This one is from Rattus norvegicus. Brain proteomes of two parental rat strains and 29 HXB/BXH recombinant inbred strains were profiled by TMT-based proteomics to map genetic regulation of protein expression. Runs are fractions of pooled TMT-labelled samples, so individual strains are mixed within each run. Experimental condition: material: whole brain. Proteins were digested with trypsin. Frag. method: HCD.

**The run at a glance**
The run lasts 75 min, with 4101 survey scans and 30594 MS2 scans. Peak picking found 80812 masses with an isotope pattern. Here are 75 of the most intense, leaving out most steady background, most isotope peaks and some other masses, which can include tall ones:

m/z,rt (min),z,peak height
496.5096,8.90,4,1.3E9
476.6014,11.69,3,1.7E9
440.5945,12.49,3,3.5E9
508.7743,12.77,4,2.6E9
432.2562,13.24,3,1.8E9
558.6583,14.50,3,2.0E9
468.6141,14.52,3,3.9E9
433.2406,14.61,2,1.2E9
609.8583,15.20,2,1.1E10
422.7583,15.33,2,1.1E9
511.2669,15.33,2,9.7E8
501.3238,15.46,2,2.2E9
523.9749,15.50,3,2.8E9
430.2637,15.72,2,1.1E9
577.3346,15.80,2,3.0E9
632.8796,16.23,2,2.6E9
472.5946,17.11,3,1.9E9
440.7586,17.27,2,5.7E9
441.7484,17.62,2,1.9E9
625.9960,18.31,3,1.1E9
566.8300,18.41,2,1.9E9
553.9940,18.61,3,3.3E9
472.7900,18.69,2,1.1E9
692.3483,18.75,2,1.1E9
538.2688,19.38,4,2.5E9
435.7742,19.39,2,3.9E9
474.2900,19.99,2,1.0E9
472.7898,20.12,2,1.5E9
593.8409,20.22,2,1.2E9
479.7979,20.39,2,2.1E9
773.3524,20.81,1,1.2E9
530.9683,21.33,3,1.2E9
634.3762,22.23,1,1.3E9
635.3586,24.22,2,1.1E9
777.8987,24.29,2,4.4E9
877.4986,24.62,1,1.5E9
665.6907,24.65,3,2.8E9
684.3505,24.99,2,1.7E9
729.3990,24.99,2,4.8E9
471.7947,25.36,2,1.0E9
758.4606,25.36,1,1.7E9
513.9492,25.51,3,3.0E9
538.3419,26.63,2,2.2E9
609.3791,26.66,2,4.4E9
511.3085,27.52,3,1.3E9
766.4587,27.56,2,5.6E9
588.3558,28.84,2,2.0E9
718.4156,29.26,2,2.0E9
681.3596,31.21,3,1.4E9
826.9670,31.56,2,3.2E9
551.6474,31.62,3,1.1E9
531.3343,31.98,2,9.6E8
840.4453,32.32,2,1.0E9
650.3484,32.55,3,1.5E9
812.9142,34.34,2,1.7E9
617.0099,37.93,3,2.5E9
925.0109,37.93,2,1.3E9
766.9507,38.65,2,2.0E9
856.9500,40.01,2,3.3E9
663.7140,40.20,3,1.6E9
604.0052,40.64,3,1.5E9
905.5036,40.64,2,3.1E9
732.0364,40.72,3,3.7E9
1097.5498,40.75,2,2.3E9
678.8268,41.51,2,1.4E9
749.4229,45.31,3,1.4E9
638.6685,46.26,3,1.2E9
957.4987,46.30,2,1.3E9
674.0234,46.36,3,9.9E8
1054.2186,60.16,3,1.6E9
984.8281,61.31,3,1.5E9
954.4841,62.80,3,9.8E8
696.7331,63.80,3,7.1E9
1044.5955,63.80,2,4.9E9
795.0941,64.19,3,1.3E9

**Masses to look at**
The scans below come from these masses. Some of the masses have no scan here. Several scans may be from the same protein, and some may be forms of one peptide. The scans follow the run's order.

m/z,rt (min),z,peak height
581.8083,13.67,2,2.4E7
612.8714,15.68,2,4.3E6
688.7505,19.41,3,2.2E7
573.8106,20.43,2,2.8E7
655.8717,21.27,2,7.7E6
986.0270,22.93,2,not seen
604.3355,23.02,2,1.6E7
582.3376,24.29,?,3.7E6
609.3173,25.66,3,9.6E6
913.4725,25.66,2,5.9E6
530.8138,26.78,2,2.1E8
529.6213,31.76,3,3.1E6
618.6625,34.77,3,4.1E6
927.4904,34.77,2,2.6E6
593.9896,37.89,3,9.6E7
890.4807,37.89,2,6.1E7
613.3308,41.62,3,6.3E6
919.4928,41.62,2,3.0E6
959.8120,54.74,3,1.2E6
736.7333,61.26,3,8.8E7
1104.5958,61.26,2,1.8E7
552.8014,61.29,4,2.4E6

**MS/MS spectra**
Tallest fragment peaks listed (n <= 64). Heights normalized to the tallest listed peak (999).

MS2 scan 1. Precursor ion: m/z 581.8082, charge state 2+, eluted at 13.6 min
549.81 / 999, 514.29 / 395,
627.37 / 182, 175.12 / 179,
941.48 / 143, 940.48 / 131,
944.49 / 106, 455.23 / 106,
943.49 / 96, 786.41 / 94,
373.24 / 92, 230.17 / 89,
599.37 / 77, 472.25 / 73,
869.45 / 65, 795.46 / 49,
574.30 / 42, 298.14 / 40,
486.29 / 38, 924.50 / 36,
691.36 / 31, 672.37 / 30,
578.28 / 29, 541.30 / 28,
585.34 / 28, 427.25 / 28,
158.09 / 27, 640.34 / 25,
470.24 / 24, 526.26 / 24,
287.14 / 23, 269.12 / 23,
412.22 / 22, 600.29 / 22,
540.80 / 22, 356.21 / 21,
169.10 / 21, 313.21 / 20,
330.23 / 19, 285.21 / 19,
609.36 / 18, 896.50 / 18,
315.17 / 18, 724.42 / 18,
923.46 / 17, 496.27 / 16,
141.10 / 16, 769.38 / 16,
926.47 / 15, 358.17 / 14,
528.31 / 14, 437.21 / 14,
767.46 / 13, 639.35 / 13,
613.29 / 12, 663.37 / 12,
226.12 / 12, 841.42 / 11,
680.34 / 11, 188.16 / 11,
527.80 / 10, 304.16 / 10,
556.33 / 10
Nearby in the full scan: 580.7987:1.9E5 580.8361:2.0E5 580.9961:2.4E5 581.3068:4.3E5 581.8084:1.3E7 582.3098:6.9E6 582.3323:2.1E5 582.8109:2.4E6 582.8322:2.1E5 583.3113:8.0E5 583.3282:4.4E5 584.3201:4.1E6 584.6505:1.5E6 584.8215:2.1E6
Putative peptide: [TMT6plex]-M[Oxidation]NSLPAER, 0.99
Source protein: Glycylpeptide N-tetradecanoyltransferase 1 (Nmt1, Q8K1Q0)
Matched peaks:
549.81 / 999 "parent-CH4SO 2+", 514.29 / 395 "?",
627.37 / 182 "b4-CH4SO", 175.12 / 179 "y1",
941.48 / 143 "?", 940.48 / 131 "?",
944.49 / 106 "?", 455.23 / 106 "y4-NH3",
943.49 / 96 "?", 786.41 / 94 "y7",
373.24 / 92 "?", 230.17 / 89 "whole tag",
599.37 / 77 "?", 472.25 / 73 "y4",
869.45 / 65 "?", 795.46 / 49 "b6-CH4SO",
574.30 / 42 "?", 298.14 / 40 "?",
486.29 / 38 "?", 924.50 / 36 "b7-CH4SO",
691.36 / 31 "b4", 672.37 / 30 "y6",
578.28 / 29 "b3", 541.30 / 28 "?",
585.34 / 28 "y5", 427.25 / 28 "b2-CH4SO",
158.09 / 27 "y1-NH3", 640.34 / 25 "?",
470.24 / 24 "?", 526.26 / 24 "?",
287.14 / 23 "y2-NH3", 269.12 / 23 "?",
412.22 / 22 "?", 600.29 / 22 "?",
540.80 / 22 "?", 356.21 / 21 "?",
169.10 / 21 "?", 313.21 / 20 "?",
330.23 / 19 "?", 285.21 / 19 "?",
609.36 / 18 "?", 896.50 / 18 "?",
315.17 / 18 "?", 724.42 / 18 "b5-CH4SO",
923.46 / 17 "?", 496.27 / 16 "?",
141.10 / 16 "?", 769.38 / 16 "y7-NH3",
926.47 / 15 "?", 358.17 / 14 "y3-NH3",
528.31 / 14 "?", 437.21 / 14 "?",
767.46 / 13 "?", 639.35 / 13 "?",
613.29 / 12 "?", 663.37 / 12 "a4",
226.12 / 12 "?", 841.42 / 11 "?",
680.34 / 11 "?", 188.16 / 11 "?",
527.80 / 10 "?", 304.16 / 10 "y2",
556.33 / 10 "?"

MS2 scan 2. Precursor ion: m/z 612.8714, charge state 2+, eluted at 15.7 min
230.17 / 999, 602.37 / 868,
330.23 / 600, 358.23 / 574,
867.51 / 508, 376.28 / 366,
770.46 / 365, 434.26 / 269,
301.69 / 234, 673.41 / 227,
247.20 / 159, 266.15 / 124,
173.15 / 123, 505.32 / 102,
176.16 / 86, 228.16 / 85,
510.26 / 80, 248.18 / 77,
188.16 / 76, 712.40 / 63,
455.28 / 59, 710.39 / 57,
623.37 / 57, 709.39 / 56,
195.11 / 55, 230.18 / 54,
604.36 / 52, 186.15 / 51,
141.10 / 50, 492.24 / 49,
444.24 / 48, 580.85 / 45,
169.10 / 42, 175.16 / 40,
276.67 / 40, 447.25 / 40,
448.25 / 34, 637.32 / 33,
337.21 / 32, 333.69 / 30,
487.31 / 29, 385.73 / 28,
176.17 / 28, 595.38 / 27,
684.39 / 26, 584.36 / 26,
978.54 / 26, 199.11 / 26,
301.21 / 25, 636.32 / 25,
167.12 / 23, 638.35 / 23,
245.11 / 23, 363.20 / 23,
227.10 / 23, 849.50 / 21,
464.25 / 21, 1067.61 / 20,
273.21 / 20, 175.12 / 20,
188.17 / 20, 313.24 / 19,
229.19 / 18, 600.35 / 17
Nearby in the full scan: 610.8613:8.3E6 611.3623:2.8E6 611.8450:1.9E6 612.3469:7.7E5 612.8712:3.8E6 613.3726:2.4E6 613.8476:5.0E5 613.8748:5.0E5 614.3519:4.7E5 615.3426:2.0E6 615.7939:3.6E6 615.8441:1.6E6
Putative peptide: [TMT6plex]-QPPAPEK[TMT6plex], 0.99
Source protein: Rho GTPase activating protein 32 (Arhgap32, A0ABK0LN08)
Matched peaks:
230.17 / 999 "whole tag", 602.37 / 868 "y3",
330.23 / 600 "a1", 358.23 / 574 "b1",
867.51 / 508 "y6", 376.28 / 366 "y1",
770.46 / 365 "y5", 434.26 / 269 "y6 2+",
301.69 / 234 "?", 673.41 / 227 "y4",
247.20 / 159 "?", 266.15 / 124 "internal-PPA",
173.15 / 123 "?", 505.32 / 102 "y2",
176.16 / 86 "?", 228.16 / 85 "?",
510.26 / 80 "?", 248.18 / 77 "?",
188.16 / 76 "?", 712.40 / 63 "?",
455.28 / 59 "b2", 710.39 / 57 "?",
623.37 / 57 "b4", 709.39 / 56 "?",
195.11 / 55 "internal-PP", 230.18 / 54 "?",
604.36 / 52 "parent-NH3 2+", 186.15 / 51 "?",
141.10 / 50 "internal-PA-CO", 492.24 / 49 "internal-PPAPE",
444.24 / 48 "?", 580.85 / 45 "?",
169.10 / 42 "internal-PA", 175.16 / 40 "?",
276.67 / 40 "?", 447.25 / 40 "?",
448.25 / 34 "?", 637.32 / 33 "?",
337.21 / 32 "y4 2+", 333.69 / 30 "?",
487.31 / 29 "y2-H2O", 385.73 / 28 "y5 2+",
176.17 / 28 "?", 595.38 / 27 "a4",
684.39 / 26 "?", 584.36 / 26 "y3-H2O",
978.54 / 26 "?", 199.11 / 26 "internal-PE-CO",
301.21 / 25 "?", 636.32 / 25 "?",
167.12 / 23 "internal-PP-CO", 638.35 / 23 "?",
245.11 / 23 "?", 363.20 / 23 "internal-PPAP",
227.10 / 23 "internal-PE", 849.50 / 21 "y6-H2O",
464.25 / 21 "?", 1067.61 / 20 "?",
273.21 / 20 "?", 175.12 / 20 "?",
188.17 / 20 "?", 313.24 / 19 "?",
229.19 / 18 "?", 600.35 / 17 "?"

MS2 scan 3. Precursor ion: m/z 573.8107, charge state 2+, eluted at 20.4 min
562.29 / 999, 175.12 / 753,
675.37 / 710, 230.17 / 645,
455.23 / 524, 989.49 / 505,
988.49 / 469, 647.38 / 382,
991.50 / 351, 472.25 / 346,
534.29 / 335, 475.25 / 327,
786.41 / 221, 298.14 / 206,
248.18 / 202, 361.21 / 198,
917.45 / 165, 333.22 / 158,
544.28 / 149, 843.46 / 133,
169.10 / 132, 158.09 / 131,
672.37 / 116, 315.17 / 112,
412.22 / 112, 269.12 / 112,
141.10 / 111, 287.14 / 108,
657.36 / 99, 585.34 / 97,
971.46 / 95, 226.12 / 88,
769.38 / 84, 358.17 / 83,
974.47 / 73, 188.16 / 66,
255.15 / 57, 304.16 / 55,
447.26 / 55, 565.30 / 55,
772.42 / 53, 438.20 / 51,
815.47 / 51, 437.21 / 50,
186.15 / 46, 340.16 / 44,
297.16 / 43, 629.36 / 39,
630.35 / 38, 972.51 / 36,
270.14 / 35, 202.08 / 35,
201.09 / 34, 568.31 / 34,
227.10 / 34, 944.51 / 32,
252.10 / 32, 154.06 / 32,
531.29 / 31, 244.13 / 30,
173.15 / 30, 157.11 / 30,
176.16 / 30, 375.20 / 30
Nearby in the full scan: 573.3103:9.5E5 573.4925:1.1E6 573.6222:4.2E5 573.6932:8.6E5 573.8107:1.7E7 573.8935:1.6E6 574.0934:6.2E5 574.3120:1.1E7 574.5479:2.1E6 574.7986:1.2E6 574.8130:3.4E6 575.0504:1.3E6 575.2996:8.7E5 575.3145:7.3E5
Against scan 1, the neutral mass is about 16.00 Da lighter. The peaks in common include that scan's y1, y2, y4, y5, y6 and y7. Shifted by that mass: scan 1's b3 to 562.29, b4 to 675.37.
Putative peptide: [TMT6plex]-MNSLPAER, 0.99
Source protein: Glycylpeptide N-tetradecanoyltransferase 1 (Nmt1, Q8K1Q0)
Matched peaks:
562.29 / 999 "b3", 175.12 / 753 "y1",
675.37 / 710 "b4", 230.17 / 645 "whole tag",
455.23 / 524 "y4-NH3", 989.49 / 505 "?",
988.49 / 469 "?", 647.38 / 382 "a4",
991.50 / 351 "?", 472.25 / 346 "y4",
534.29 / 335 "a3", 475.25 / 327 "b2",
786.41 / 221 "y7", 298.14 / 206 "internal-PAE",
248.18 / 202 "?", 361.21 / 198 "b1",
917.45 / 165 "?", 333.22 / 158 "a1",
544.28 / 149 "b3-H2O", 843.46 / 133 "b6",
169.10 / 132 "internal-PA", 158.09 / 131 "y1-NH3",
672.37 / 116 "y6", 315.17 / 112 "internal-NSL",
412.22 / 112 "internal-NSLP", 269.12 / 112 "?",
141.10 / 111 "internal-PA-CO", 287.14 / 108 "y2-NH3",
657.36 / 99 "b4-H2O", 585.34 / 97 "y5",
971.46 / 95 "?", 226.12 / 88 "?",
769.38 / 84 "y7-NH3", 358.17 / 83 "y3-NH3",
974.47 / 73 "?", 188.16 / 66 "?",
255.15 / 57 "?", 304.16 / 55 "y2",
447.26 / 55 "a2", 565.30 / 55 "parent-NH3 2+",
772.42 / 53 "b5", 438.20 / 51 "?",
815.47 / 51 "a6", 437.21 / 50 "?",
186.15 / 46 "?", 340.16 / 44 "?",
297.16 / 43 "internal-NSL-H2O", 629.36 / 39 "?",
630.35 / 38 "?", 972.51 / 36 "b7",
270.14 / 35 "?", 202.08 / 35 "internal-NS",
201.09 / 34 "internal-AE", 568.31 / 34 "y5-NH3",
227.10 / 34 "?", 944.51 / 32 "a7",
252.10 / 32 "?", 154.06 / 32 "?",
531.29 / 31 "?", 244.13 / 30 "?",
173.15 / 30 "?", 157.11 / 30 "y1-H2O",
176.16 / 30 "?", 375.20 / 30 "y3"

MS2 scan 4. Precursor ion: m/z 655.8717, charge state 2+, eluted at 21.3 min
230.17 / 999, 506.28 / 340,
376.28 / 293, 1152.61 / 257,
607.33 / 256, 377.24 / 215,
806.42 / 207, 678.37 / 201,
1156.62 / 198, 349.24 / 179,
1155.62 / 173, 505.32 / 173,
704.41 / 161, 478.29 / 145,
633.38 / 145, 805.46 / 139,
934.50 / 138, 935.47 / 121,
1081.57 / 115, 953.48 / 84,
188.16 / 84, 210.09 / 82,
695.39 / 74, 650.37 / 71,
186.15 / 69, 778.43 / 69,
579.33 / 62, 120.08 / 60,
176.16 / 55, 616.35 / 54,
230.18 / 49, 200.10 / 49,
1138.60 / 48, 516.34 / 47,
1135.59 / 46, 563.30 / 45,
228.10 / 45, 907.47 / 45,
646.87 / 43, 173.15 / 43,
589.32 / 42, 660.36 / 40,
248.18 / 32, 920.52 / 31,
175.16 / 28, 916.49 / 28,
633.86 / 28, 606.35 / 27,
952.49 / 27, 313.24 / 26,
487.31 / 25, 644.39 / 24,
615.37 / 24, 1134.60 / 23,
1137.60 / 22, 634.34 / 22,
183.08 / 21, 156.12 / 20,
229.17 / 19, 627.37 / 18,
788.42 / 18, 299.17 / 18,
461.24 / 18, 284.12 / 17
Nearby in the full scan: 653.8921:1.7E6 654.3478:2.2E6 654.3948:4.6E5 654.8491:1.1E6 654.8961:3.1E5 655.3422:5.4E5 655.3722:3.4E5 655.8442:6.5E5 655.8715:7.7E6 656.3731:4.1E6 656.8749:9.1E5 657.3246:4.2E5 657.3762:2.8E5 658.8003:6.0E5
Putative peptide: [TMT6plex]-FETAQEK[TMT6plex], 0.99
Source protein: endothelin-converting enzyme 1 (Ece2, A0A8I6ATJ1)
Matched peaks:
230.17 / 999 "whole tag", 506.28 / 340 "b2",
376.28 / 293 "y1", 1152.61 / 257 "?",
607.33 / 256 "b3", 377.24 / 215 "b1",
806.42 / 207 "b5", 678.37 / 201 "b4",
1156.62 / 198 "?", 349.24 / 179 "a1",
1155.62 / 173 "?", 505.32 / 173 "y2",
704.41 / 161 "y4", 478.29 / 145 "a2",
633.38 / 145 "y3", 805.46 / 139 "y5",
934.50 / 138 "y6", 935.47 / 121 "b6",
1081.57 / 115 "?", 953.48 / 84 "?",
188.16 / 84 "?", 210.09 / 82 "?",
695.39 / 74 "?", 650.37 / 71 "a4",
186.15 / 69 "?", 778.43 / 69 "a5",
579.33 / 62 "a3", 120.08 / 60 "F immonium",
176.16 / 55 "?", 616.35 / 54 "y3-NH3",
230.18 / 49 "?", 200.10 / 49 "internal-AQ",
1138.60 / 48 "?", 516.34 / 47 "?",
1135.59 / 46 "?", 563.30 / 45 "?",
228.10 / 45 "?", 907.47 / 45 "a6",
646.87 / 43 "parent-H2O 2+", 173.15 / 43 "?",
589.32 / 42 "b3-H2O", 660.36 / 40 "b4-H2O",
248.18 / 32 "?", 920.52 / 31 "?",
175.16 / 28 "?", 916.49 / 28 "y6-H2O",
633.86 / 28 "?", 606.35 / 27 "?",
952.49 / 27 "?", 313.24 / 26 "?",
487.31 / 25 "y2-H2O", 644.39 / 24 "?",
615.37 / 24 "y3-H2O", 1134.60 / 23 "?",
1137.60 / 22 "?", 634.34 / 22 "?",
183.08 / 21 "?", 156.12 / 20 "?",
229.17 / 19 "?", 627.37 / 18 "?",
788.42 / 18 "b5-H2O", 299.17 / 18 "?",
461.24 / 18 "?", 284.12 / 17 "?"

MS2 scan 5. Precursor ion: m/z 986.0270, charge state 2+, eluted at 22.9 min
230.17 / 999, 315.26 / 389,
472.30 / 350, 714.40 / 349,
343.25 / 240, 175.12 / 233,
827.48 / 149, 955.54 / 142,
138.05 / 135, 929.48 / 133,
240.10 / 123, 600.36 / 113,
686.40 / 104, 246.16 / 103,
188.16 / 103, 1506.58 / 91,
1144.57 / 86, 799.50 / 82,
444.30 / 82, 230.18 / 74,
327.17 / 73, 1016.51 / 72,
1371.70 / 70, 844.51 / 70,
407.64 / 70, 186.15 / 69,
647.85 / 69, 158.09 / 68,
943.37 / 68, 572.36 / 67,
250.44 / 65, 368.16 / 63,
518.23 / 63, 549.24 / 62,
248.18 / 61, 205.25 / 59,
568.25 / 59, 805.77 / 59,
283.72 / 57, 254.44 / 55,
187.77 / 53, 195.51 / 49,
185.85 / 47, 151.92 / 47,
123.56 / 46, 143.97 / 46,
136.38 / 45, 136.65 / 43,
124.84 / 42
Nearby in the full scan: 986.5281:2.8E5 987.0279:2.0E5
Putative peptide: [TMT6plex]-IEQNLQSPTQQQTAR, 0.99
Source protein: Serine/threonine-protein kinase (Ulk1, D3ZMG0)
Matched peaks:
230.17 / 999 "whole tag", 315.26 / 389 "a1",
472.30 / 350 "b2", 714.40 / 349 "b4",
343.25 / 240 "b1", 175.12 / 233 "y1",
827.48 / 149 "b5", 955.54 / 142 "b6",
138.05 / 135 "?", 929.48 / 133 "y8",
240.10 / 123 "?", 600.36 / 113 "b3",
686.40 / 104 "a4", 246.16 / 103 "y2",
188.16 / 103 "?", 1506.58 / 91 "?",
1144.57 / 86 "y10", 799.50 / 82 "?",
444.30 / 82 "a2", 230.18 / 74 "?",
327.17 / 73 "internal-PTQ", 1016.51 / 72 "y9",
1371.70 / 70 "y12", 844.51 / 70 "?",
407.64 / 70 "?", 186.15 / 69 "?",
647.85 / 69 "?", 158.09 / 68 "y1-NH3",
943.37 / 68 "?", 572.36 / 67 "a3",
250.44 / 65 "?", 368.16 / 63 "?",
518.23 / 63 "?", 549.24 / 62 "?",
248.18 / 61 "?", 205.25 / 59 "?",
568.25 / 59 "?", 805.77 / 59 "?",
283.72 / 57 "?", 254.44 / 55 "?",
187.77 / 53 "?", 195.51 / 49 "?",
185.85 / 47 "?", 151.92 / 47 "?",
123.56 / 46 "?", 143.97 / 46 "?",
136.38 / 45 "?", 136.65 / 43 "?",
124.84 / 42 "?"

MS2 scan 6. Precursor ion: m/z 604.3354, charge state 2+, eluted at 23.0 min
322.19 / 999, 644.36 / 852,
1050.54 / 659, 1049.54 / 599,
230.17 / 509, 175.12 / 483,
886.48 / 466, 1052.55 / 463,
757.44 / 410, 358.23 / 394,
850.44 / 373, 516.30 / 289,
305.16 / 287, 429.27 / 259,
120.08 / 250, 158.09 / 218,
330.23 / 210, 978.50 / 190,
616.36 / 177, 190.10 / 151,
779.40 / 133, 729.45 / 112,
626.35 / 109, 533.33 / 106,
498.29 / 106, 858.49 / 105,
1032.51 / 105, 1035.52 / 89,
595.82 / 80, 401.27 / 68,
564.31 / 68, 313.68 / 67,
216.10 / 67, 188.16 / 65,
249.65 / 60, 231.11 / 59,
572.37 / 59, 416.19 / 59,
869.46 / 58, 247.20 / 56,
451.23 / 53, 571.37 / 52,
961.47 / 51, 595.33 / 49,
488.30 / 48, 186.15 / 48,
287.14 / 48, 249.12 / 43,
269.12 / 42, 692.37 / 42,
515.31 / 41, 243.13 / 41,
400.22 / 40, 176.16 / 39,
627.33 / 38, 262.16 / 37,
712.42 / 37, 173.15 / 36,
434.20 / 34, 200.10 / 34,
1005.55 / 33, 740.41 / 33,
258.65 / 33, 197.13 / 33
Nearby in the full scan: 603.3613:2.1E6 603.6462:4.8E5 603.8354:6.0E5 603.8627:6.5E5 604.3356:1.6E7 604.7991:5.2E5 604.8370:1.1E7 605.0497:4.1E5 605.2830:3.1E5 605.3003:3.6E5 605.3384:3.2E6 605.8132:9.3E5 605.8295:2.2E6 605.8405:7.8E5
Putative peptide: [TMT6plex]-QASQLEFR, 0.99
Source protein: SEC14 domain and spectrin repeat-containing protein 1 (Sestd1, B5DFL9)
Matched peaks:
322.19 / 999 "y2", 644.36 / 852 "b4",
1050.54 / 659 "?", 1049.54 / 599 "?",
230.17 / 509 "whole tag", 175.12 / 483 "y1",
886.48 / 466 "b6", 1052.55 / 463 "?",
757.44 / 410 "b5", 358.23 / 394 "b1",
850.44 / 373 "y7", 516.30 / 289 "b3",
305.16 / 287 "y2-NH3", 429.27 / 259 "b2",
120.08 / 250 "F immonium", 158.09 / 218 "y1-NH3",
330.23 / 210 "a1", 978.50 / 190 "?",
616.36 / 177 "a4", 190.10 / 151 "?",
779.40 / 133 "y6", 729.45 / 112 "a5",
626.35 / 109 "b4-H2O", 533.33 / 106 "?",
498.29 / 106 "b3-H2O", 858.49 / 105 "a6",
1032.51 / 105 "?", 1035.52 / 89 "?",
595.82 / 80 "parent-NH3 2+", 401.27 / 68 "a2",
564.31 / 68 "y4", 313.68 / 67 "?",
216.10 / 67 "internal-SQ", 188.16 / 65 "?",
249.65 / 60 "?", 231.11 / 59 "?",
572.37 / 59 "?", 416.19 / 59 "?",
869.46 / 58 "b6-NH3", 247.20 / 56 "?",
451.23 / 53 "y3", 571.37 / 52 "?",
961.47 / 51 "?", 595.33 / 49 "parent-H2O 2+",
488.30 / 48 "a3", 186.15 / 48 "?",
287.14 / 48 "internal-ASQ", 249.12 / 43 "?",
269.12 / 42 "internal-ASQ-H2O", 692.37 / 42 "y5",
515.31 / 41 "?", 243.13 / 41 "internal-LE",
400.22 / 40 "internal-ASQL", 176.16 / 39 "?",
627.33 / 38 "b4-NH3", 262.16 / 37 "?",
712.42 / 37 "?", 173.15 / 36 "?",
434.20 / 34 "y3-NH3", 200.10 / 34 "?",
1005.55 / 33 "?", 740.41 / 33 "b5-NH3",
258.65 / 33 "?", 197.13 / 33 "?"

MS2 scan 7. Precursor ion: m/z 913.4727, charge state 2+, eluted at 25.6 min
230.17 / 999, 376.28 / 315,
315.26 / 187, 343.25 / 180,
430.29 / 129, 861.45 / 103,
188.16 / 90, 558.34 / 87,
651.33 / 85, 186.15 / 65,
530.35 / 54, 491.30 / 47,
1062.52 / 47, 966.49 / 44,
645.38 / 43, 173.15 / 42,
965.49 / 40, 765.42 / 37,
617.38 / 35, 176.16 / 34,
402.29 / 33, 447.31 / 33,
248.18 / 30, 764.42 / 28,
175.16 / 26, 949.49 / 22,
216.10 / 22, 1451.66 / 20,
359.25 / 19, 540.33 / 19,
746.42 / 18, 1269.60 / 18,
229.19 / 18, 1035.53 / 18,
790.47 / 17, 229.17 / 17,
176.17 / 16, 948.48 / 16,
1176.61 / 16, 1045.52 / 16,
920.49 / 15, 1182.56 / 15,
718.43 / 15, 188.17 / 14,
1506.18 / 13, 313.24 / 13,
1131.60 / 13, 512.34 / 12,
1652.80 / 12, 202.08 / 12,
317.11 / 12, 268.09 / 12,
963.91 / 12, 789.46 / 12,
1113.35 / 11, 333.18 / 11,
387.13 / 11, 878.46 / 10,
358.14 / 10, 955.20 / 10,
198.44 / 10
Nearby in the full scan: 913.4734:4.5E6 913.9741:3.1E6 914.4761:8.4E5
Putative peptide: [TMT6plex]-LSQSTDSNLC[Carbamidomethyl]DK[TMT6plex], 0.99
Source protein: Armadillo repeat-containing protein 8 (Armc8, F1M943)
Matched peaks:
230.17 / 999 "whole tag", 376.28 / 315 "y1",
315.26 / 187 "a1", 343.25 / 180 "b1",
430.29 / 129 "b2", 861.45 / 103 "b6",
188.16 / 90 "?", 558.34 / 87 "b3",
651.33 / 85 "y3", 186.15 / 65 "?",
530.35 / 54 "a3", 491.30 / 47 "y2",
1062.52 / 47 "b8", 966.49 / 44 "y6 isotope",
645.38 / 43 "b4", 173.15 / 42 "?",
965.49 / 40 "y6", 765.42 / 37 "?",
617.38 / 35 "a4", 176.16 / 34 "?",
402.29 / 33 "a2", 447.31 / 33 "?",
248.18 / 30 "?", 764.42 / 28 "y4",
175.16 / 26 "?", 949.49 / 22 "?",
216.10 / 22 "internal-SQ", 1451.66 / 20 "?",
359.25 / 19 "y1-NH3", 540.33 / 19 "b3-H2O",
746.42 / 18 "b5", 1269.60 / 18 "?",
229.19 / 18 "?", 1035.53 / 18 "?",
790.47 / 17 "?", 229.17 / 17 "?",
176.17 / 16 "?", 948.48 / 16 "b7",
1176.61 / 16 "?", 1045.52 / 16 "?",
920.49 / 15 "a7", 1182.56 / 15 "?",
718.43 / 15 "a5", 188.17 / 14 "?",
1506.18 / 13 "?", 313.24 / 13 "?",
1131.60 / 13 "?", 512.34 / 12 "?",
1652.80 / 12 "?", 202.08 / 12 "internal-SN",
317.11 / 12 "internal-DSN", 268.09 / 12 "?",
963.91 / 12 "?", 789.46 / 12 "?",
1113.35 / 11 "?", 333.18 / 11 "?",
387.13 / 11 "?", 878.46 / 10 "y5",
358.14 / 10 "?", 955.20 / 10 "?",
198.44 / 10 "?"

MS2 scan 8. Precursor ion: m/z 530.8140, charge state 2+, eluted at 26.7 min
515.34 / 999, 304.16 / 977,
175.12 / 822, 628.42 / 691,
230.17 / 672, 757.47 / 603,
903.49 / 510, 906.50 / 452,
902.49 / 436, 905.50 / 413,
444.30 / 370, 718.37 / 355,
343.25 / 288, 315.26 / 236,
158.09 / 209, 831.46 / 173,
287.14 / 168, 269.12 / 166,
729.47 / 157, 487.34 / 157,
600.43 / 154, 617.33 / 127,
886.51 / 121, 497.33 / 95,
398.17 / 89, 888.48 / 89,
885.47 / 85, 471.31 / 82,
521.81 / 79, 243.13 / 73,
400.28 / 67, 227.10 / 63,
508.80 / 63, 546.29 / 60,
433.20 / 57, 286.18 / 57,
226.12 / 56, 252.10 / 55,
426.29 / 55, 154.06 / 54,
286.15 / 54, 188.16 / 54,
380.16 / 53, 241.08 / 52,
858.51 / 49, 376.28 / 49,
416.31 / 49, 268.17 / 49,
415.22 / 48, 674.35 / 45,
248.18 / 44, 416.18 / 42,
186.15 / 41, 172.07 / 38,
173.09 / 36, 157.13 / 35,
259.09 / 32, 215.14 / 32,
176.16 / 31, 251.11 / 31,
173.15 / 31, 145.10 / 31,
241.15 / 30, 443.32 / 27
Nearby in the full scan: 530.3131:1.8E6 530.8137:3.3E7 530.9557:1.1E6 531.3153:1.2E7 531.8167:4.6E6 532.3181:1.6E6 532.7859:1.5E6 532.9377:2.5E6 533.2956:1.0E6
Putative peptide: [TMT6plex]-LTALEER, 0.75; else [TMT6plex]-ITALEER, 0.20
The I/L forms fit the peaks equally well.
Source protein: Spectrin beta chain, non-erythrocytic 2 (Sptbn2, Q9QWN8) (or a close relative)
Matched peaks (top candidate):
515.34 / 999 "b3", 304.16 / 977 "y2",
175.12 / 822 "y1", 628.42 / 691 "b4",
230.17 / 672 "whole tag", 757.47 / 603 "b5",
903.49 / 510 "?", 906.50 / 452 "?",
902.49 / 436 "?", 905.50 / 413 "?",
444.30 / 370 "b2", 718.37 / 355 "y6",
343.25 / 288 "b1", 315.26 / 236 "a1",
158.09 / 209 "y1-NH3", 831.46 / 173 "?",
287.14 / 168 "y2-NH3", 269.12 / 166 "?",
729.47 / 157 "a5", 487.34 / 157 "a3",
600.43 / 154 "a4", 617.33 / 127 "y5",
886.51 / 121 "b6", 497.33 / 95 "b3-H2O",
398.17 / 89 "?", 888.48 / 89 "?",
885.47 / 85 "?", 471.31 / 82 "?",
521.81 / 79 "parent-H2O 2+", 243.13 / 73 "internal-LE",
400.28 / 67 "?", 227.10 / 63 "?",
508.80 / 63 "?", 546.29 / 60 "y4",
433.20 / 57 "y3", 286.18 / 57 "internal-TAL",
226.12 / 56 "?", 252.10 / 55 "?",
426.29 / 55 "b2-H2O", 154.06 / 54 "?",
286.15 / 54 "y2-H2O", 188.16 / 54 "?",
380.16 / 53 "?", 241.08 / 52 "internal-EE-H2O",
858.51 / 49 "a6", 376.28 / 49 "?",
416.31 / 49 "a2", 268.17 / 49 "internal-TAL-H2O",
415.22 / 48 "internal-TALE", 674.35 / 45 "?",
248.18 / 44 "?", 416.18 / 42 "y3-NH3",
186.15 / 41 "?", 172.07 / 38 "?",
173.09 / 36 "internal-TA", 157.13 / 35 "?",
259.09 / 32 "internal-EE", 215.14 / 32 "internal-LE-CO",
176.16 / 31 "?", 251.11 / 31 "?",
173.15 / 31 "?", 145.10 / 31 "internal-TA-CO",
241.15 / 30 "?", 443.32 / 27 "?"

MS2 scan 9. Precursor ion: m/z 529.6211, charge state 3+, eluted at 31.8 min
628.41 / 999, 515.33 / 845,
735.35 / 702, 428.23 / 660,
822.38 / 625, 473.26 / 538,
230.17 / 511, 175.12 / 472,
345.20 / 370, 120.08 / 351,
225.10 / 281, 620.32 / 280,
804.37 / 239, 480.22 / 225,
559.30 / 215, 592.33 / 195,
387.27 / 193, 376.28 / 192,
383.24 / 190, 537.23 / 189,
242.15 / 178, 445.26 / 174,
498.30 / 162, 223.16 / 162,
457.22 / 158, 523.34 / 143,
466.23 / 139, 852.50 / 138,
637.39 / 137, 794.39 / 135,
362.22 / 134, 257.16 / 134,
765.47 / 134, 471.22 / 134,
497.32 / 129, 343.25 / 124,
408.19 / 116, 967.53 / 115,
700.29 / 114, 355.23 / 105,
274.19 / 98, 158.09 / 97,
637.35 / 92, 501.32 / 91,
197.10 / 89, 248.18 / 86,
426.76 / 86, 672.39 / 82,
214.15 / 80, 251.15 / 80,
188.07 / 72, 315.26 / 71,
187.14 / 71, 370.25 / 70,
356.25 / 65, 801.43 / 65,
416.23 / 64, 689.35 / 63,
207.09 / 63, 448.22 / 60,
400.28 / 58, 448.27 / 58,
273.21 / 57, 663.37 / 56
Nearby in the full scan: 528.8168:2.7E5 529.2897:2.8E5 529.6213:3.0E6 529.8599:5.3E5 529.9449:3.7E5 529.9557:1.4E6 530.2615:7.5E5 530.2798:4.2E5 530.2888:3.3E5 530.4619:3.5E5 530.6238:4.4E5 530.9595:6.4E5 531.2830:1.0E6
Putative peptide: [TMT6plex]-DAGFDSEIFK[TMT6plex], 0.99
Source protein: Myomesin-3 (Myom3, D4A228)
Matched peaks:
628.41 / 999 "?", 515.33 / 845 "?",
735.35 / 702 "b5", 428.23 / 660 "?",
822.38 / 625 "b6", 473.26 / 538 "b3",
230.17 / 511 "whole tag", 175.12 / 472 "?",
345.20 / 370 "b1", 120.08 / 351 "F immonium",
225.10 / 281 "?", 620.32 / 280 "b4",
804.37 / 239 "b6-H2O", 480.22 / 225 "?",
559.30 / 215 "?", 592.33 / 195 "a4",
387.27 / 193 "?", 376.28 / 192 "y1",
383.24 / 190 "y4 2+", 537.23 / 189 "?",
242.15 / 178 "?", 445.26 / 174 "a3",
498.30 / 162 "?", 223.16 / 162 "?",
457.22 / 158 "?", 523.34 / 143 "y2",
466.23 / 139 "?", 852.50 / 138 "y5",
637.39 / 137 "?", 794.39 / 135 "a6",
362.22 / 134 "?", 257.16 / 134 "?",
765.47 / 134 "y4", 471.22 / 134 "?",
497.32 / 129 "?", 343.25 / 124 "?",
408.19 / 116 "?", 967.53 / 115 "y6",
700.29 / 114 "?", 355.23 / 105 "?",
274.19 / 98 "?", 158.09 / 97 "?",
637.35 / 92 "?", 501.32 / 91 "?",
197.10 / 89 "?", 248.18 / 86 "?",
426.76 / 86 "y5 2+", 672.39 / 82 "?",
214.15 / 80 "?", 251.15 / 80 "?",
188.07 / 72 "?", 315.26 / 71 "?",
187.14 / 71 "?", 370.25 / 70 "?",
356.25 / 65 "?", 801.43 / 65 "?",
416.23 / 64 "b2", 689.35 / 63 "?",
207.09 / 63 "?", 448.22 / 60 "?",
400.28 / 58 "?", 448.27 / 58 "?",
273.21 / 57 "?", 663.37 / 56 "?"

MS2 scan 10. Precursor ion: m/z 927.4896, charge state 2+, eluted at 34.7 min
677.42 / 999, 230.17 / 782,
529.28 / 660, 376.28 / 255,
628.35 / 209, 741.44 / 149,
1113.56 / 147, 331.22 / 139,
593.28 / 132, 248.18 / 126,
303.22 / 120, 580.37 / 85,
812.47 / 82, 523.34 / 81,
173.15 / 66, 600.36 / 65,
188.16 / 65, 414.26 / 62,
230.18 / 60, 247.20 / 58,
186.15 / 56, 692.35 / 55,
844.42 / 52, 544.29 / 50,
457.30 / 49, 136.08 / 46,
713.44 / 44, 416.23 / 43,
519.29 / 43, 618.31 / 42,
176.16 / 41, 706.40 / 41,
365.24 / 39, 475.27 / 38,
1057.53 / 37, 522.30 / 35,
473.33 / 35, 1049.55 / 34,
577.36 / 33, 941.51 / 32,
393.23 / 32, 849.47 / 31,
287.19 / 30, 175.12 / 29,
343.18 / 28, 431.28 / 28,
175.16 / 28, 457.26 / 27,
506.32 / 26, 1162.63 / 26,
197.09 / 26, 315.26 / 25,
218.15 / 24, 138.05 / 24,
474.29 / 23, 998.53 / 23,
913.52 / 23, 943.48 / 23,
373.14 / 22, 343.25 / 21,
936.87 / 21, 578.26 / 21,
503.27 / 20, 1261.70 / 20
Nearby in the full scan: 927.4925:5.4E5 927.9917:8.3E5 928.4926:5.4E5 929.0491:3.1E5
Putative peptide: [TMT6plex]-TM[Oxidation]DVIAEGDPGFK[TMT6plex], 0.99
Source protein: Family with sequence similarity 114, member A2 (Fam114a2, A0ABK0LAK6)
Matched peaks:
677.42 / 999 "y4", 230.17 / 782 "whole tag",
529.28 / 660 "b3-CH4SO", 376.28 / 255 "y1",
628.35 / 209 "b4-CH4SO", 741.44 / 149 "b5-CH4SO",
1113.56 / 147 "b9-CH4SO", 331.22 / 139 "b1",
593.28 / 132 "b3", 248.18 / 126 "?",
303.22 / 120 "a1", 580.37 / 85 "y3",
812.47 / 82 "b6-CH4SO", 523.34 / 81 "y2",
173.15 / 66 "?", 600.36 / 65 "?",
188.16 / 65 "?", 414.26 / 62 "b2-CH4SO",
230.18 / 60 "?", 247.20 / 58 "?",
186.15 / 56 "?", 692.35 / 55 "b4",
844.42 / 52 "?", 544.29 / 50 "?",
457.30 / 49 "?", 136.08 / 46 "?",
713.44 / 44 "?", 416.23 / 43 "y6-H2O 2+",
519.29 / 43 "?", 618.31 / 42 "?",
176.16 / 41 "?", 706.40 / 41 "?",
365.24 / 39 "?", 475.27 / 38 "?",
1057.53 / 37 "?", 522.30 / 35 "?",
473.33 / 35 "?", 1049.55 / 34 "y8",
577.36 / 33 "?", 941.51 / 32 "b7-CH4SO",
393.23 / 32 "?", 849.47 / 31 "y6",
287.19 / 30 "?", 175.12 / 29 "?",
343.18 / 28 "?", 431.28 / 28 "?",
175.16 / 28 "?", 457.26 / 27 "?",
506.32 / 26 "y2-NH3", 1162.63 / 26 "y9",
197.09 / 26 "?", 315.26 / 25 "?",
218.15 / 24 "?", 138.05 / 24 "?",
474.29 / 23 "?", 998.53 / 23 "b8-CH4SO",
913.52 / 23 "?", 943.48 / 23 "?",
373.14 / 22 "internal-AEGD", 343.25 / 21 "?",
936.87 / 21 "?", 578.26 / 21 "?",
503.27 / 20 "?", 1261.70 / 20 "y10"

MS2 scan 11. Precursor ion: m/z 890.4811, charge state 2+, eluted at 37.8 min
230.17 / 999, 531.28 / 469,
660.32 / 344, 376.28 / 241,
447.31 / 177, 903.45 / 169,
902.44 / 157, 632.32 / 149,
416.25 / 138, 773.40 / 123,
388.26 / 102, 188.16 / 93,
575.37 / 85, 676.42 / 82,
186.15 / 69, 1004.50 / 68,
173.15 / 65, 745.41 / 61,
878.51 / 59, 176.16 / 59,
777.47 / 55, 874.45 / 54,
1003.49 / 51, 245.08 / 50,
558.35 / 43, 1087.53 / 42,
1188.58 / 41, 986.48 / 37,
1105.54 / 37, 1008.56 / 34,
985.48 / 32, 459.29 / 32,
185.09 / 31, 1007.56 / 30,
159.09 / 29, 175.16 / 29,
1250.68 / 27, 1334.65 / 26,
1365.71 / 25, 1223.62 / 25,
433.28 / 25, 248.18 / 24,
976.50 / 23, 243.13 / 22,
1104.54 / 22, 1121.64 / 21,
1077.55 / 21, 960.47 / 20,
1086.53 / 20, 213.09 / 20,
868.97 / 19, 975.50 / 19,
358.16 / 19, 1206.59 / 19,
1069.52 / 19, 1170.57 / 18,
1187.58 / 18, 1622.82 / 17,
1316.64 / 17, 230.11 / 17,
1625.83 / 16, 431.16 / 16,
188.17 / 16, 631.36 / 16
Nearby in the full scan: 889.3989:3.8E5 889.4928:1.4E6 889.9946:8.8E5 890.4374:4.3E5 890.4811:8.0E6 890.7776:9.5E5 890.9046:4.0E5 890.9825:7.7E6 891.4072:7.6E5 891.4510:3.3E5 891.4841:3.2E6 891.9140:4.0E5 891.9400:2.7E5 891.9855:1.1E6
Putative peptide: [TMT6plex]-WDELETTTQAK[TMT6plex], 0.99
Source protein: Spectrin beta chain, non-erythrocytic 2 (Sptbn2, Q9QWN8)
Matched peaks:
230.17 / 999 "whole tag", 531.28 / 469 "b2",
660.32 / 344 "b3", 376.28 / 241 "y1",
447.31 / 177 "y2", 903.45 / 169 "b5 isotope",
902.44 / 157 "b5", 632.32 / 149 "a3",
416.25 / 138 "b1", 773.40 / 123 "b4",
388.26 / 102 "a1", 188.16 / 93 "?",
575.37 / 85 "y3", 676.42 / 82 "y4",
186.15 / 69 "?", 1004.50 / 68 "?",
173.15 / 65 "?", 745.41 / 61 "a4",
878.51 / 59 "y6", 176.16 / 59 "?",
777.47 / 55 "y5", 874.45 / 54 "a5",
1003.49 / 51 "b6", 245.08 / 50 "internal-DE",
558.35 / 43 "y3-NH3", 1087.53 / 42 "?",
1188.58 / 41 "?", 986.48 / 37 "b6-H2O isotope",
1105.54 / 37 "?", 1008.56 / 34 "y7 isotope",
985.48 / 32 "b6-H2O", 459.29 / 32 "?",
185.09 / 31 "?", 1007.56 / 30 "y7",
159.09 / 29 "W immonium", 175.16 / 29 "?",
1250.68 / 27 "?", 1334.65 / 26 "?",
1365.71 / 25 "?", 1223.62 / 25 "?",
433.28 / 25 "?", 248.18 / 24 "?",
976.50 / 23 "a6 isotope", 243.13 / 22 "internal-EL",
1104.54 / 22 "b7", 1121.64 / 21 "?",
1077.55 / 21 "?", 960.47 / 20 "?",
1086.53 / 20 "b7-H2O", 213.09 / 20 "?",
868.97 / 19 "?", 975.50 / 19 "a6",
358.16 / 19 "internal-DEL", 1206.59 / 19 "?",
1069.52 / 19 "?", 1170.57 / 18 "?",
1187.58 / 18 "b8-H2O", 1622.82 / 17 "?",
1316.64 / 17 "?", 230.11 / 17 "internal-TQ",
1625.83 / 16 "?", 431.16 / 16 "?",
188.17 / 16 "?", 631.36 / 16 "?"

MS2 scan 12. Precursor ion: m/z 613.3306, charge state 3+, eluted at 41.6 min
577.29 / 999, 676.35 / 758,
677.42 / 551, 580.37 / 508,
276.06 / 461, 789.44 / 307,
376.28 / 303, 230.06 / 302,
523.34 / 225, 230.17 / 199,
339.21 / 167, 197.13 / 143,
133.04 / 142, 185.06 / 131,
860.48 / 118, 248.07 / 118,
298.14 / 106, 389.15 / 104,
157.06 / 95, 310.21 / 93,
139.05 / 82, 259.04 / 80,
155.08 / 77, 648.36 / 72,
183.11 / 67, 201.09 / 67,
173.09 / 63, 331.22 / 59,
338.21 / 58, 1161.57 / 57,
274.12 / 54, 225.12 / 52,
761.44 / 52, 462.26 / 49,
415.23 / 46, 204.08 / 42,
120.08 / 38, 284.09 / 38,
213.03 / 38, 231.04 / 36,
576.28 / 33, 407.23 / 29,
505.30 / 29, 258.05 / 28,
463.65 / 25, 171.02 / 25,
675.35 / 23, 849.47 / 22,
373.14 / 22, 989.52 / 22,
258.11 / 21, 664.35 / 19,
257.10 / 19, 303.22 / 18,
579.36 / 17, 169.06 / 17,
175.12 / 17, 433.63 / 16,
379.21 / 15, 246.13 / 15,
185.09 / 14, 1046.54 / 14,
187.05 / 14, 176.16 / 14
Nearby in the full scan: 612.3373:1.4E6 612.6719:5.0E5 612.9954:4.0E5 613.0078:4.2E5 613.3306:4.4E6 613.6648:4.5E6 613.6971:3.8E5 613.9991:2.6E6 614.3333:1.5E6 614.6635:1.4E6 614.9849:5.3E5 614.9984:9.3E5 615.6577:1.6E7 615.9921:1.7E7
Against scan 10, the neutral mass is about 15.99 Da lighter. Shared peaks include scan 10's b1, y1, y2, y3, y4 and y6. Moved by the same mass: that scan's b3 to 577.29, b4 to 676.35.
Putative peptide: [TMT6plex]-TMDVIAEGDPGFK[TMT6plex], 0.99
Source protein: Family with sequence similarity 114, member A2 (Fam114a2, A0ABK0LAK6)
Matched peaks:
577.29 / 999 "b3", 676.35 / 758 "b4",
677.42 / 551 "y4", 580.37 / 508 "y3",
276.06 / 461 "?", 789.44 / 307 "b5",
376.28 / 303 "y1", 230.06 / 302 "?",
523.34 / 225 "y2", 230.17 / 199 "whole tag",
339.21 / 167 "y4 2+", 197.13 / 143 "?",
133.04 / 142 "?", 185.06 / 131 "?",
860.48 / 118 "b6", 248.07 / 118 "?",
298.14 / 106 "?", 389.15 / 104 "?",
157.06 / 95 "?", 310.21 / 93 "?",
139.05 / 82 "?", 259.04 / 80 "?",
155.08 / 77 "internal-PG", 648.36 / 72 "a4",
183.11 / 67 "?", 201.09 / 67 "internal-AE",
173.09 / 63 "internal-AE-CO", 331.22 / 59 "b1",
338.21 / 58 "?", 1161.57 / 57 "b9",
274.12 / 54 "?", 225.12 / 52 "?",
761.44 / 52 "a5", 462.26 / 49 "b2",
415.23 / 46 "?", 204.08 / 42 "?",
120.08 / 38 "F immonium", 284.09 / 38 "?",
213.03 / 38 "?", 231.04 / 36 "?",
576.28 / 33 "?", 407.23 / 29 "?",
505.30 / 29 "?", 258.05 / 28 "?",
463.65 / 25 "?", 171.02 / 25 "?",
675.35 / 23 "?", 849.47 / 22 "y6",
373.14 / 22 "internal-AEGD", 989.52 / 22 "b7",
258.11 / 21 "internal-AEG", 664.35 / 19 "?",
257.10 / 19 "?", 303.22 / 18 "a1",
579.36 / 17 "?", 169.06 / 17 "?",
175.12 / 17 "?", 433.63 / 16 "?",
379.21 / 15 "?", 246.13 / 15 "?",
185.09 / 14 "?", 1046.54 / 14 "b8",
187.05 / 14 "?", 176.16 / 14 "?"

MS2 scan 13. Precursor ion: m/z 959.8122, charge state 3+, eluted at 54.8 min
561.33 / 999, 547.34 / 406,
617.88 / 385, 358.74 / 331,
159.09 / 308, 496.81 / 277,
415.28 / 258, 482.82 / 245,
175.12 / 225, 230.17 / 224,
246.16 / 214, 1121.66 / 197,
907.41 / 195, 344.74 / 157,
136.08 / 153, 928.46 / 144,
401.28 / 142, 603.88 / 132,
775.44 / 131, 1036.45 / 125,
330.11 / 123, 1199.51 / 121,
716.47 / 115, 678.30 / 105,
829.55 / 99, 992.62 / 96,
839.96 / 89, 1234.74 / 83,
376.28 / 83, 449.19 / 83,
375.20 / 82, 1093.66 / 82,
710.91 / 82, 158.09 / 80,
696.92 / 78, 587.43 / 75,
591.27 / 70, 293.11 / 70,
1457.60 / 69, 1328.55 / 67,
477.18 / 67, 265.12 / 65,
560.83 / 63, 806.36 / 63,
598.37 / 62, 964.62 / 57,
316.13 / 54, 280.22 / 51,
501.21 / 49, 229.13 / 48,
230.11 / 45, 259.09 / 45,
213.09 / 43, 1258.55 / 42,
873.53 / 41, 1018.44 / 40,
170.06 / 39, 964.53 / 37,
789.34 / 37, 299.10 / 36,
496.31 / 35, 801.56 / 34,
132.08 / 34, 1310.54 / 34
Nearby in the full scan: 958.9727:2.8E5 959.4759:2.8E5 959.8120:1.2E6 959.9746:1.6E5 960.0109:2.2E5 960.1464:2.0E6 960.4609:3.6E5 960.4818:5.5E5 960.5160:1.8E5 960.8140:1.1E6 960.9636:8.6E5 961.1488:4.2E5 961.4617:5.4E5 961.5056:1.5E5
Putative peptide: [TMT6plex]-K[TMT6plex]ELYELWEEYETQSSEEAR, 0.99
Source protein: 5'-deoxynucleotidase HDDC2 (Hddc2, A6JUR8)
Matched peaks:
561.33 / 999 "b5 2+", 547.34 / 406 "?",
617.88 / 385 "b6 2+", 358.74 / 331 "b2 2+",
159.09 / 308 "W immonium", 496.81 / 277 "b4 2+",
415.28 / 258 "b3 2+", 482.82 / 245 "?",
175.12 / 225 "y1", 230.17 / 224 "whole tag",
246.16 / 214 "y2", 1121.66 / 197 "b5",
907.41 / 195 "y8", 344.74 / 157 "?",
136.08 / 153 "Y immonium", 928.46 / 144 "?",
401.28 / 142 "?", 603.88 / 132 "?",
775.44 / 131 "b8 2+", 1036.45 / 125 "y9",
330.11 / 123 "?", 1199.51 / 121 "y10",
716.47 / 115 "b2", 678.30 / 105 "y6",
829.55 / 99 "b3", 992.62 / 96 "b4",
839.96 / 89 "b9 2+", 1234.74 / 83 "b6",
376.28 / 83 "?", 449.19 / 83 "?",
375.20 / 82 "y3", 1093.66 / 82 "a5",
710.91 / 82 "b7 2+", 158.09 / 80 "y1-NH3",
696.92 / 78 "?", 587.43 / 75 "b1",
591.27 / 70 "y5", 293.11 / 70 "internal-YE",
1457.60 / 69 "y12", 1328.55 / 67 "y11",
477.18 / 67 "?", 265.12 / 65 "internal-YE-CO",
560.83 / 63 "?", 806.36 / 63 "y7",
598.37 / 62 "?", 964.62 / 57 "a4",
316.13 / 54 "internal-WE", 280.22 / 51 "?",
501.21 / 49 "?", 229.13 / 48 "y2-NH3",
230.11 / 45 "internal-TQ", 259.09 / 45 "internal-EE",
213.09 / 43 "?", 1258.55 / 42 "?",
873.53 / 41 "?", 1018.44 / 40 "y9-H2O",
170.06 / 39 "?", 964.53 / 37 "?",
789.34 / 37 "y7-NH3", 299.10 / 36 "?",
496.31 / 35 "?", 801.56 / 34 "a3",
132.08 / 34 "?", 1310.54 / 34 "y11-H2O"

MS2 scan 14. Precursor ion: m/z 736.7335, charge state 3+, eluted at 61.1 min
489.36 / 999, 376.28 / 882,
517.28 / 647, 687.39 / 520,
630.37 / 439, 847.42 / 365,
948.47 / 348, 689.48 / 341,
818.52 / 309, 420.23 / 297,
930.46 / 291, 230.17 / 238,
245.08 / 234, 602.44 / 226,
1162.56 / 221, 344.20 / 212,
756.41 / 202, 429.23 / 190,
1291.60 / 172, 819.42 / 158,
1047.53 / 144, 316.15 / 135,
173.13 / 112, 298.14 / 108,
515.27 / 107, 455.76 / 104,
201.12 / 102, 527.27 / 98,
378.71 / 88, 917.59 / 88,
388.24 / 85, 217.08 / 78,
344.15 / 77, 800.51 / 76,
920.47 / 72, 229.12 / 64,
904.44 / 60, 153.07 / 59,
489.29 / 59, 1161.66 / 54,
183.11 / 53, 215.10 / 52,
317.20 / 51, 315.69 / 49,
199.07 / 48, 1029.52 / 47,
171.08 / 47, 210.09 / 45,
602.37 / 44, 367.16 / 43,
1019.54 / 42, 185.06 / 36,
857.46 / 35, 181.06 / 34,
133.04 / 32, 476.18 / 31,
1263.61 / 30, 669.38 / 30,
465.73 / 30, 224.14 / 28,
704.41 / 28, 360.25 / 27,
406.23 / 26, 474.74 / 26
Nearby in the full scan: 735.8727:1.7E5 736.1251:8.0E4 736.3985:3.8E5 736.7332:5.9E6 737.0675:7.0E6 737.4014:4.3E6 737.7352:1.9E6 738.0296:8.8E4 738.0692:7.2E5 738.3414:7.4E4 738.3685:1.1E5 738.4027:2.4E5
Putative peptide: [TMT6plex]-SAELGC[Carbamidomethyl]TVDEVESLIK[TMT6plex], 0.99
Source protein: Spectrin beta chain, non-erythrocytic 2 (Sptbn2, Q9QWN8)
Matched peaks:
489.36 / 999 "y2", 376.28 / 882 "y1",
517.28 / 647 "b3", 687.39 / 520 "b5",
630.37 / 439 "b4", 847.42 / 365 "b6",
948.47 / 348 "b7", 689.48 / 341 "y4",
818.52 / 309 "y5", 420.23 / 297 "?",
930.46 / 291 "b7-H2O", 230.17 / 238 "whole tag",
245.08 / 234 "internal-DE", 602.44 / 226 "y3",
1162.56 / 221 "b9", 344.20 / 212 "?",
756.41 / 202 "?", 429.23 / 190 "internal-VESL",
1291.60 / 172 "b10", 819.42 / 158 "a6",
1047.53 / 144 "b8", 316.15 / 135 "internal-TVD",
173.13 / 112 "internal-TV-CO", 298.14 / 108 "internal-TVD-H2O",
515.27 / 107 "?", 455.76 / 104 "?",
201.12 / 102 "internal-TV", 527.27 / 98 "?",
378.71 / 88 "?", 917.59 / 88 "y6",
388.24 / 85 "b2", 217.08 / 78 "internal-ES",
344.15 / 77 "internal-VDE", 800.51 / 76 "y5-H2O",
920.47 / 72 "a7", 229.12 / 64 "internal-EV",
904.44 / 60 "?", 153.07 / 59 "?",
489.29 / 59 "a3", 1161.66 / 54 "y8",
183.11 / 53 "internal-TV-H2O", 215.10 / 52 "internal-VD",
317.20 / 51 "b1", 315.69 / 49 "?",
199.07 / 48 "internal-ES-H2O", 1029.52 / 47 "b8-H2O",
171.08 / 47 "?", 210.09 / 45 "?",
602.37 / 44 "a4", 367.16 / 43 "?",
1019.54 / 42 "a8", 185.06 / 36 "?",
857.46 / 35 "?", 181.06 / 34 "?",
133.04 / 32 "C(cam) immonium", 476.18 / 31 "internal-C[Carbamidomethyl]TVD",
1263.61 / 30 "a10", 669.38 / 30 "b5-H2O",
465.73 / 30 "?", 224.14 / 28 "?",
704.41 / 28 "?", 360.25 / 27 "a2",
406.23 / 26 "?", 474.74 / 26 "?"

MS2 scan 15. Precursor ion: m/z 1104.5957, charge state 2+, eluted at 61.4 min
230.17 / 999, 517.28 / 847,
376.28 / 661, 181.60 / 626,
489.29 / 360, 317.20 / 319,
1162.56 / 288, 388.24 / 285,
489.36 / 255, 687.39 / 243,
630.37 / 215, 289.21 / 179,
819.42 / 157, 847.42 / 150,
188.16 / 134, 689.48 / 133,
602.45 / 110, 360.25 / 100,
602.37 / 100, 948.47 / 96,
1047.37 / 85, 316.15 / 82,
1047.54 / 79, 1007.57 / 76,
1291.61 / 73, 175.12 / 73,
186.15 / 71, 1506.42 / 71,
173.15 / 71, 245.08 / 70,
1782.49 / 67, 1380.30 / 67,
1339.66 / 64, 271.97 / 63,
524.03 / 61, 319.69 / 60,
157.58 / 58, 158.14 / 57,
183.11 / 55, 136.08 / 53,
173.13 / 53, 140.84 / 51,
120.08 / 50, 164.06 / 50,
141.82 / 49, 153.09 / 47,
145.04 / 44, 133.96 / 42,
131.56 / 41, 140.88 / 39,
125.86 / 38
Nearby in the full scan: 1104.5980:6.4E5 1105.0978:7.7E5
Same neutral mass as scan 14, in a different charge state and at about the same time. The peaks in common include that scan's b7, b8, b9, b10, y1, y2, y3 and y4.
Putative peptide: [TMT6plex]-SAELGC[Carbamidomethyl]TVDEVESLIK[TMT6plex], 0.99
Source protein: Spectrin beta chain, non-erythrocytic 2 (Sptbn2, Q9QWN8)
Matched peaks:
230.17 / 999 "whole tag", 517.28 / 847 "b3",
376.28 / 661 "y1", 181.60 / 626 "?",
489.29 / 360 "a3", 317.20 / 319 "b1",
1162.56 / 288 "b9", 388.24 / 285 "b2",
489.36 / 255 "y2", 687.39 / 243 "b5",
630.37 / 215 "b4", 289.21 / 179 "a1",
819.42 / 157 "a6", 847.42 / 150 "b6",
188.16 / 134 "?", 689.48 / 133 "y4",
602.45 / 110 "y3", 360.25 / 100 "a2",
602.37 / 100 "a4", 948.47 / 96 "b7",
1047.37 / 85 "?", 316.15 / 82 "internal-TVD",
1047.54 / 79 "b8", 1007.57 / 76 "?",
1291.61 / 73 "b10", 175.12 / 73 "?",
186.15 / 71 "?", 1506.42 / 71 "?",
173.15 / 71 "?", 245.08 / 70 "internal-DE",
1782.49 / 67 "?", 1380.30 / 67 "?",
1339.66 / 64 "?", 271.97 / 63 "?",
524.03 / 61 "?", 319.69 / 60 "?",
157.58 / 58 "?", 158.14 / 57 "?",
183.11 / 55 "?", 136.08 / 53 "?",
173.13 / 53 "?", 140.84 / 51 "?",
120.08 / 50 "?", 164.06 / 50 "?",
141.82 / 49 "?", 153.09 / 47 "?",
145.04 / 44 "?", 133.96 / 42 "?",
131.56 / 41 "?", 140.88 / 39 "?",
125.86 / 38 "?"

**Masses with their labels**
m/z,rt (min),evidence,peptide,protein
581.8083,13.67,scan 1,[TMT6plex]-M[Oxidation]NSLPAER,Nmt1
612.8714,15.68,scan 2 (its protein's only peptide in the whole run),[TMT6plex]-QPPAPEK[TMT6plex],Arhgap32 (rests on one peptide)
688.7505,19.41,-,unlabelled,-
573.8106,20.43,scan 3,[TMT6plex]-MNSLPAER,Nmt1
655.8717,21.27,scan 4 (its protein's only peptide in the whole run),[TMT6plex]-FETAQEK[TMT6plex],Ece2 (rests on one peptide)
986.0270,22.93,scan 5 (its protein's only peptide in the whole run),[TMT6plex]-IEQNLQSPTQQQTAR,Ulk1 (rests on one peptide)
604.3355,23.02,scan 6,[TMT6plex]-QASQLEFR,Sestd1
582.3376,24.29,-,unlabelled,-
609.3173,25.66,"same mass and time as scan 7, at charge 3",[TMT6plex]-LSQSTDSNLC[Carbamidomethyl]DK[TMT6plex],Armc8
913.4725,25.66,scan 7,[TMT6plex]-LSQSTDSNLC[Carbamidomethyl]DK[TMT6plex],Armc8
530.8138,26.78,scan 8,[TMT6plex]-LTALEER (I or L uncertain),Sptbn2 (or a close relative)
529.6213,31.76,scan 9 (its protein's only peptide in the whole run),[TMT6plex]-DAGFDSEIFK[TMT6plex],Myom3 (rests on one peptide)
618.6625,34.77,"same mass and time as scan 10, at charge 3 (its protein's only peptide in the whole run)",[TMT6plex]-TM[Oxidation]DVIAEGDPGFK[TMT6plex],Fam114a2 (rests on one peptide)
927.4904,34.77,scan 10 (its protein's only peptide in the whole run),[TMT6plex]-TM[Oxidation]DVIAEGDPGFK[TMT6plex],Fam114a2 (rests on one peptide)
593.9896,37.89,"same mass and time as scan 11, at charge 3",[TMT6plex]-WDELETTTQAK[TMT6plex],Sptbn2
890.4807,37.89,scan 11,[TMT6plex]-WDELETTTQAK[TMT6plex],Sptbn2
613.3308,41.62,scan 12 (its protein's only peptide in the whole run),[TMT6plex]-TMDVIAEGDPGFK[TMT6plex],Fam114a2 (rests on one peptide)
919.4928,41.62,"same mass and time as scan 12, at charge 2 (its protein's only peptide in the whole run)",[TMT6plex]-TMDVIAEGDPGFK[TMT6plex],Fam114a2 (rests on one peptide)
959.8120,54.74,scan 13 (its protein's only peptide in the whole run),[TMT6plex]-K[TMT6plex]ELYELWEEYETQSSEEAR,Hddc2 (rests on one peptide)
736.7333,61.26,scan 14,[TMT6plex]-SAELGC[Carbamidomethyl]TVDEVESLIK[TMT6plex],Sptbn2
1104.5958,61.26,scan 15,[TMT6plex]-SAELGC[Carbamidomethyl]TVDEVESLIK[TMT6plex],Sptbn2
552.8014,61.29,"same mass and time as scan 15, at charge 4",[TMT6plex]-SAELGC[Carbamidomethyl]TVDEVESLIK[TMT6plex],Sptbn2

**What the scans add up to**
- Scans 8, 11, 14 and 15: 3 peptides of Spectrin beta chain, non-erythrocytic 2 (Sptbn2, Q9QWN8). These scans cover residues 1365-1375, 2038-2053 and 2075-2081 of its 2388 residues. 1 of the peptides could also come from a close relative.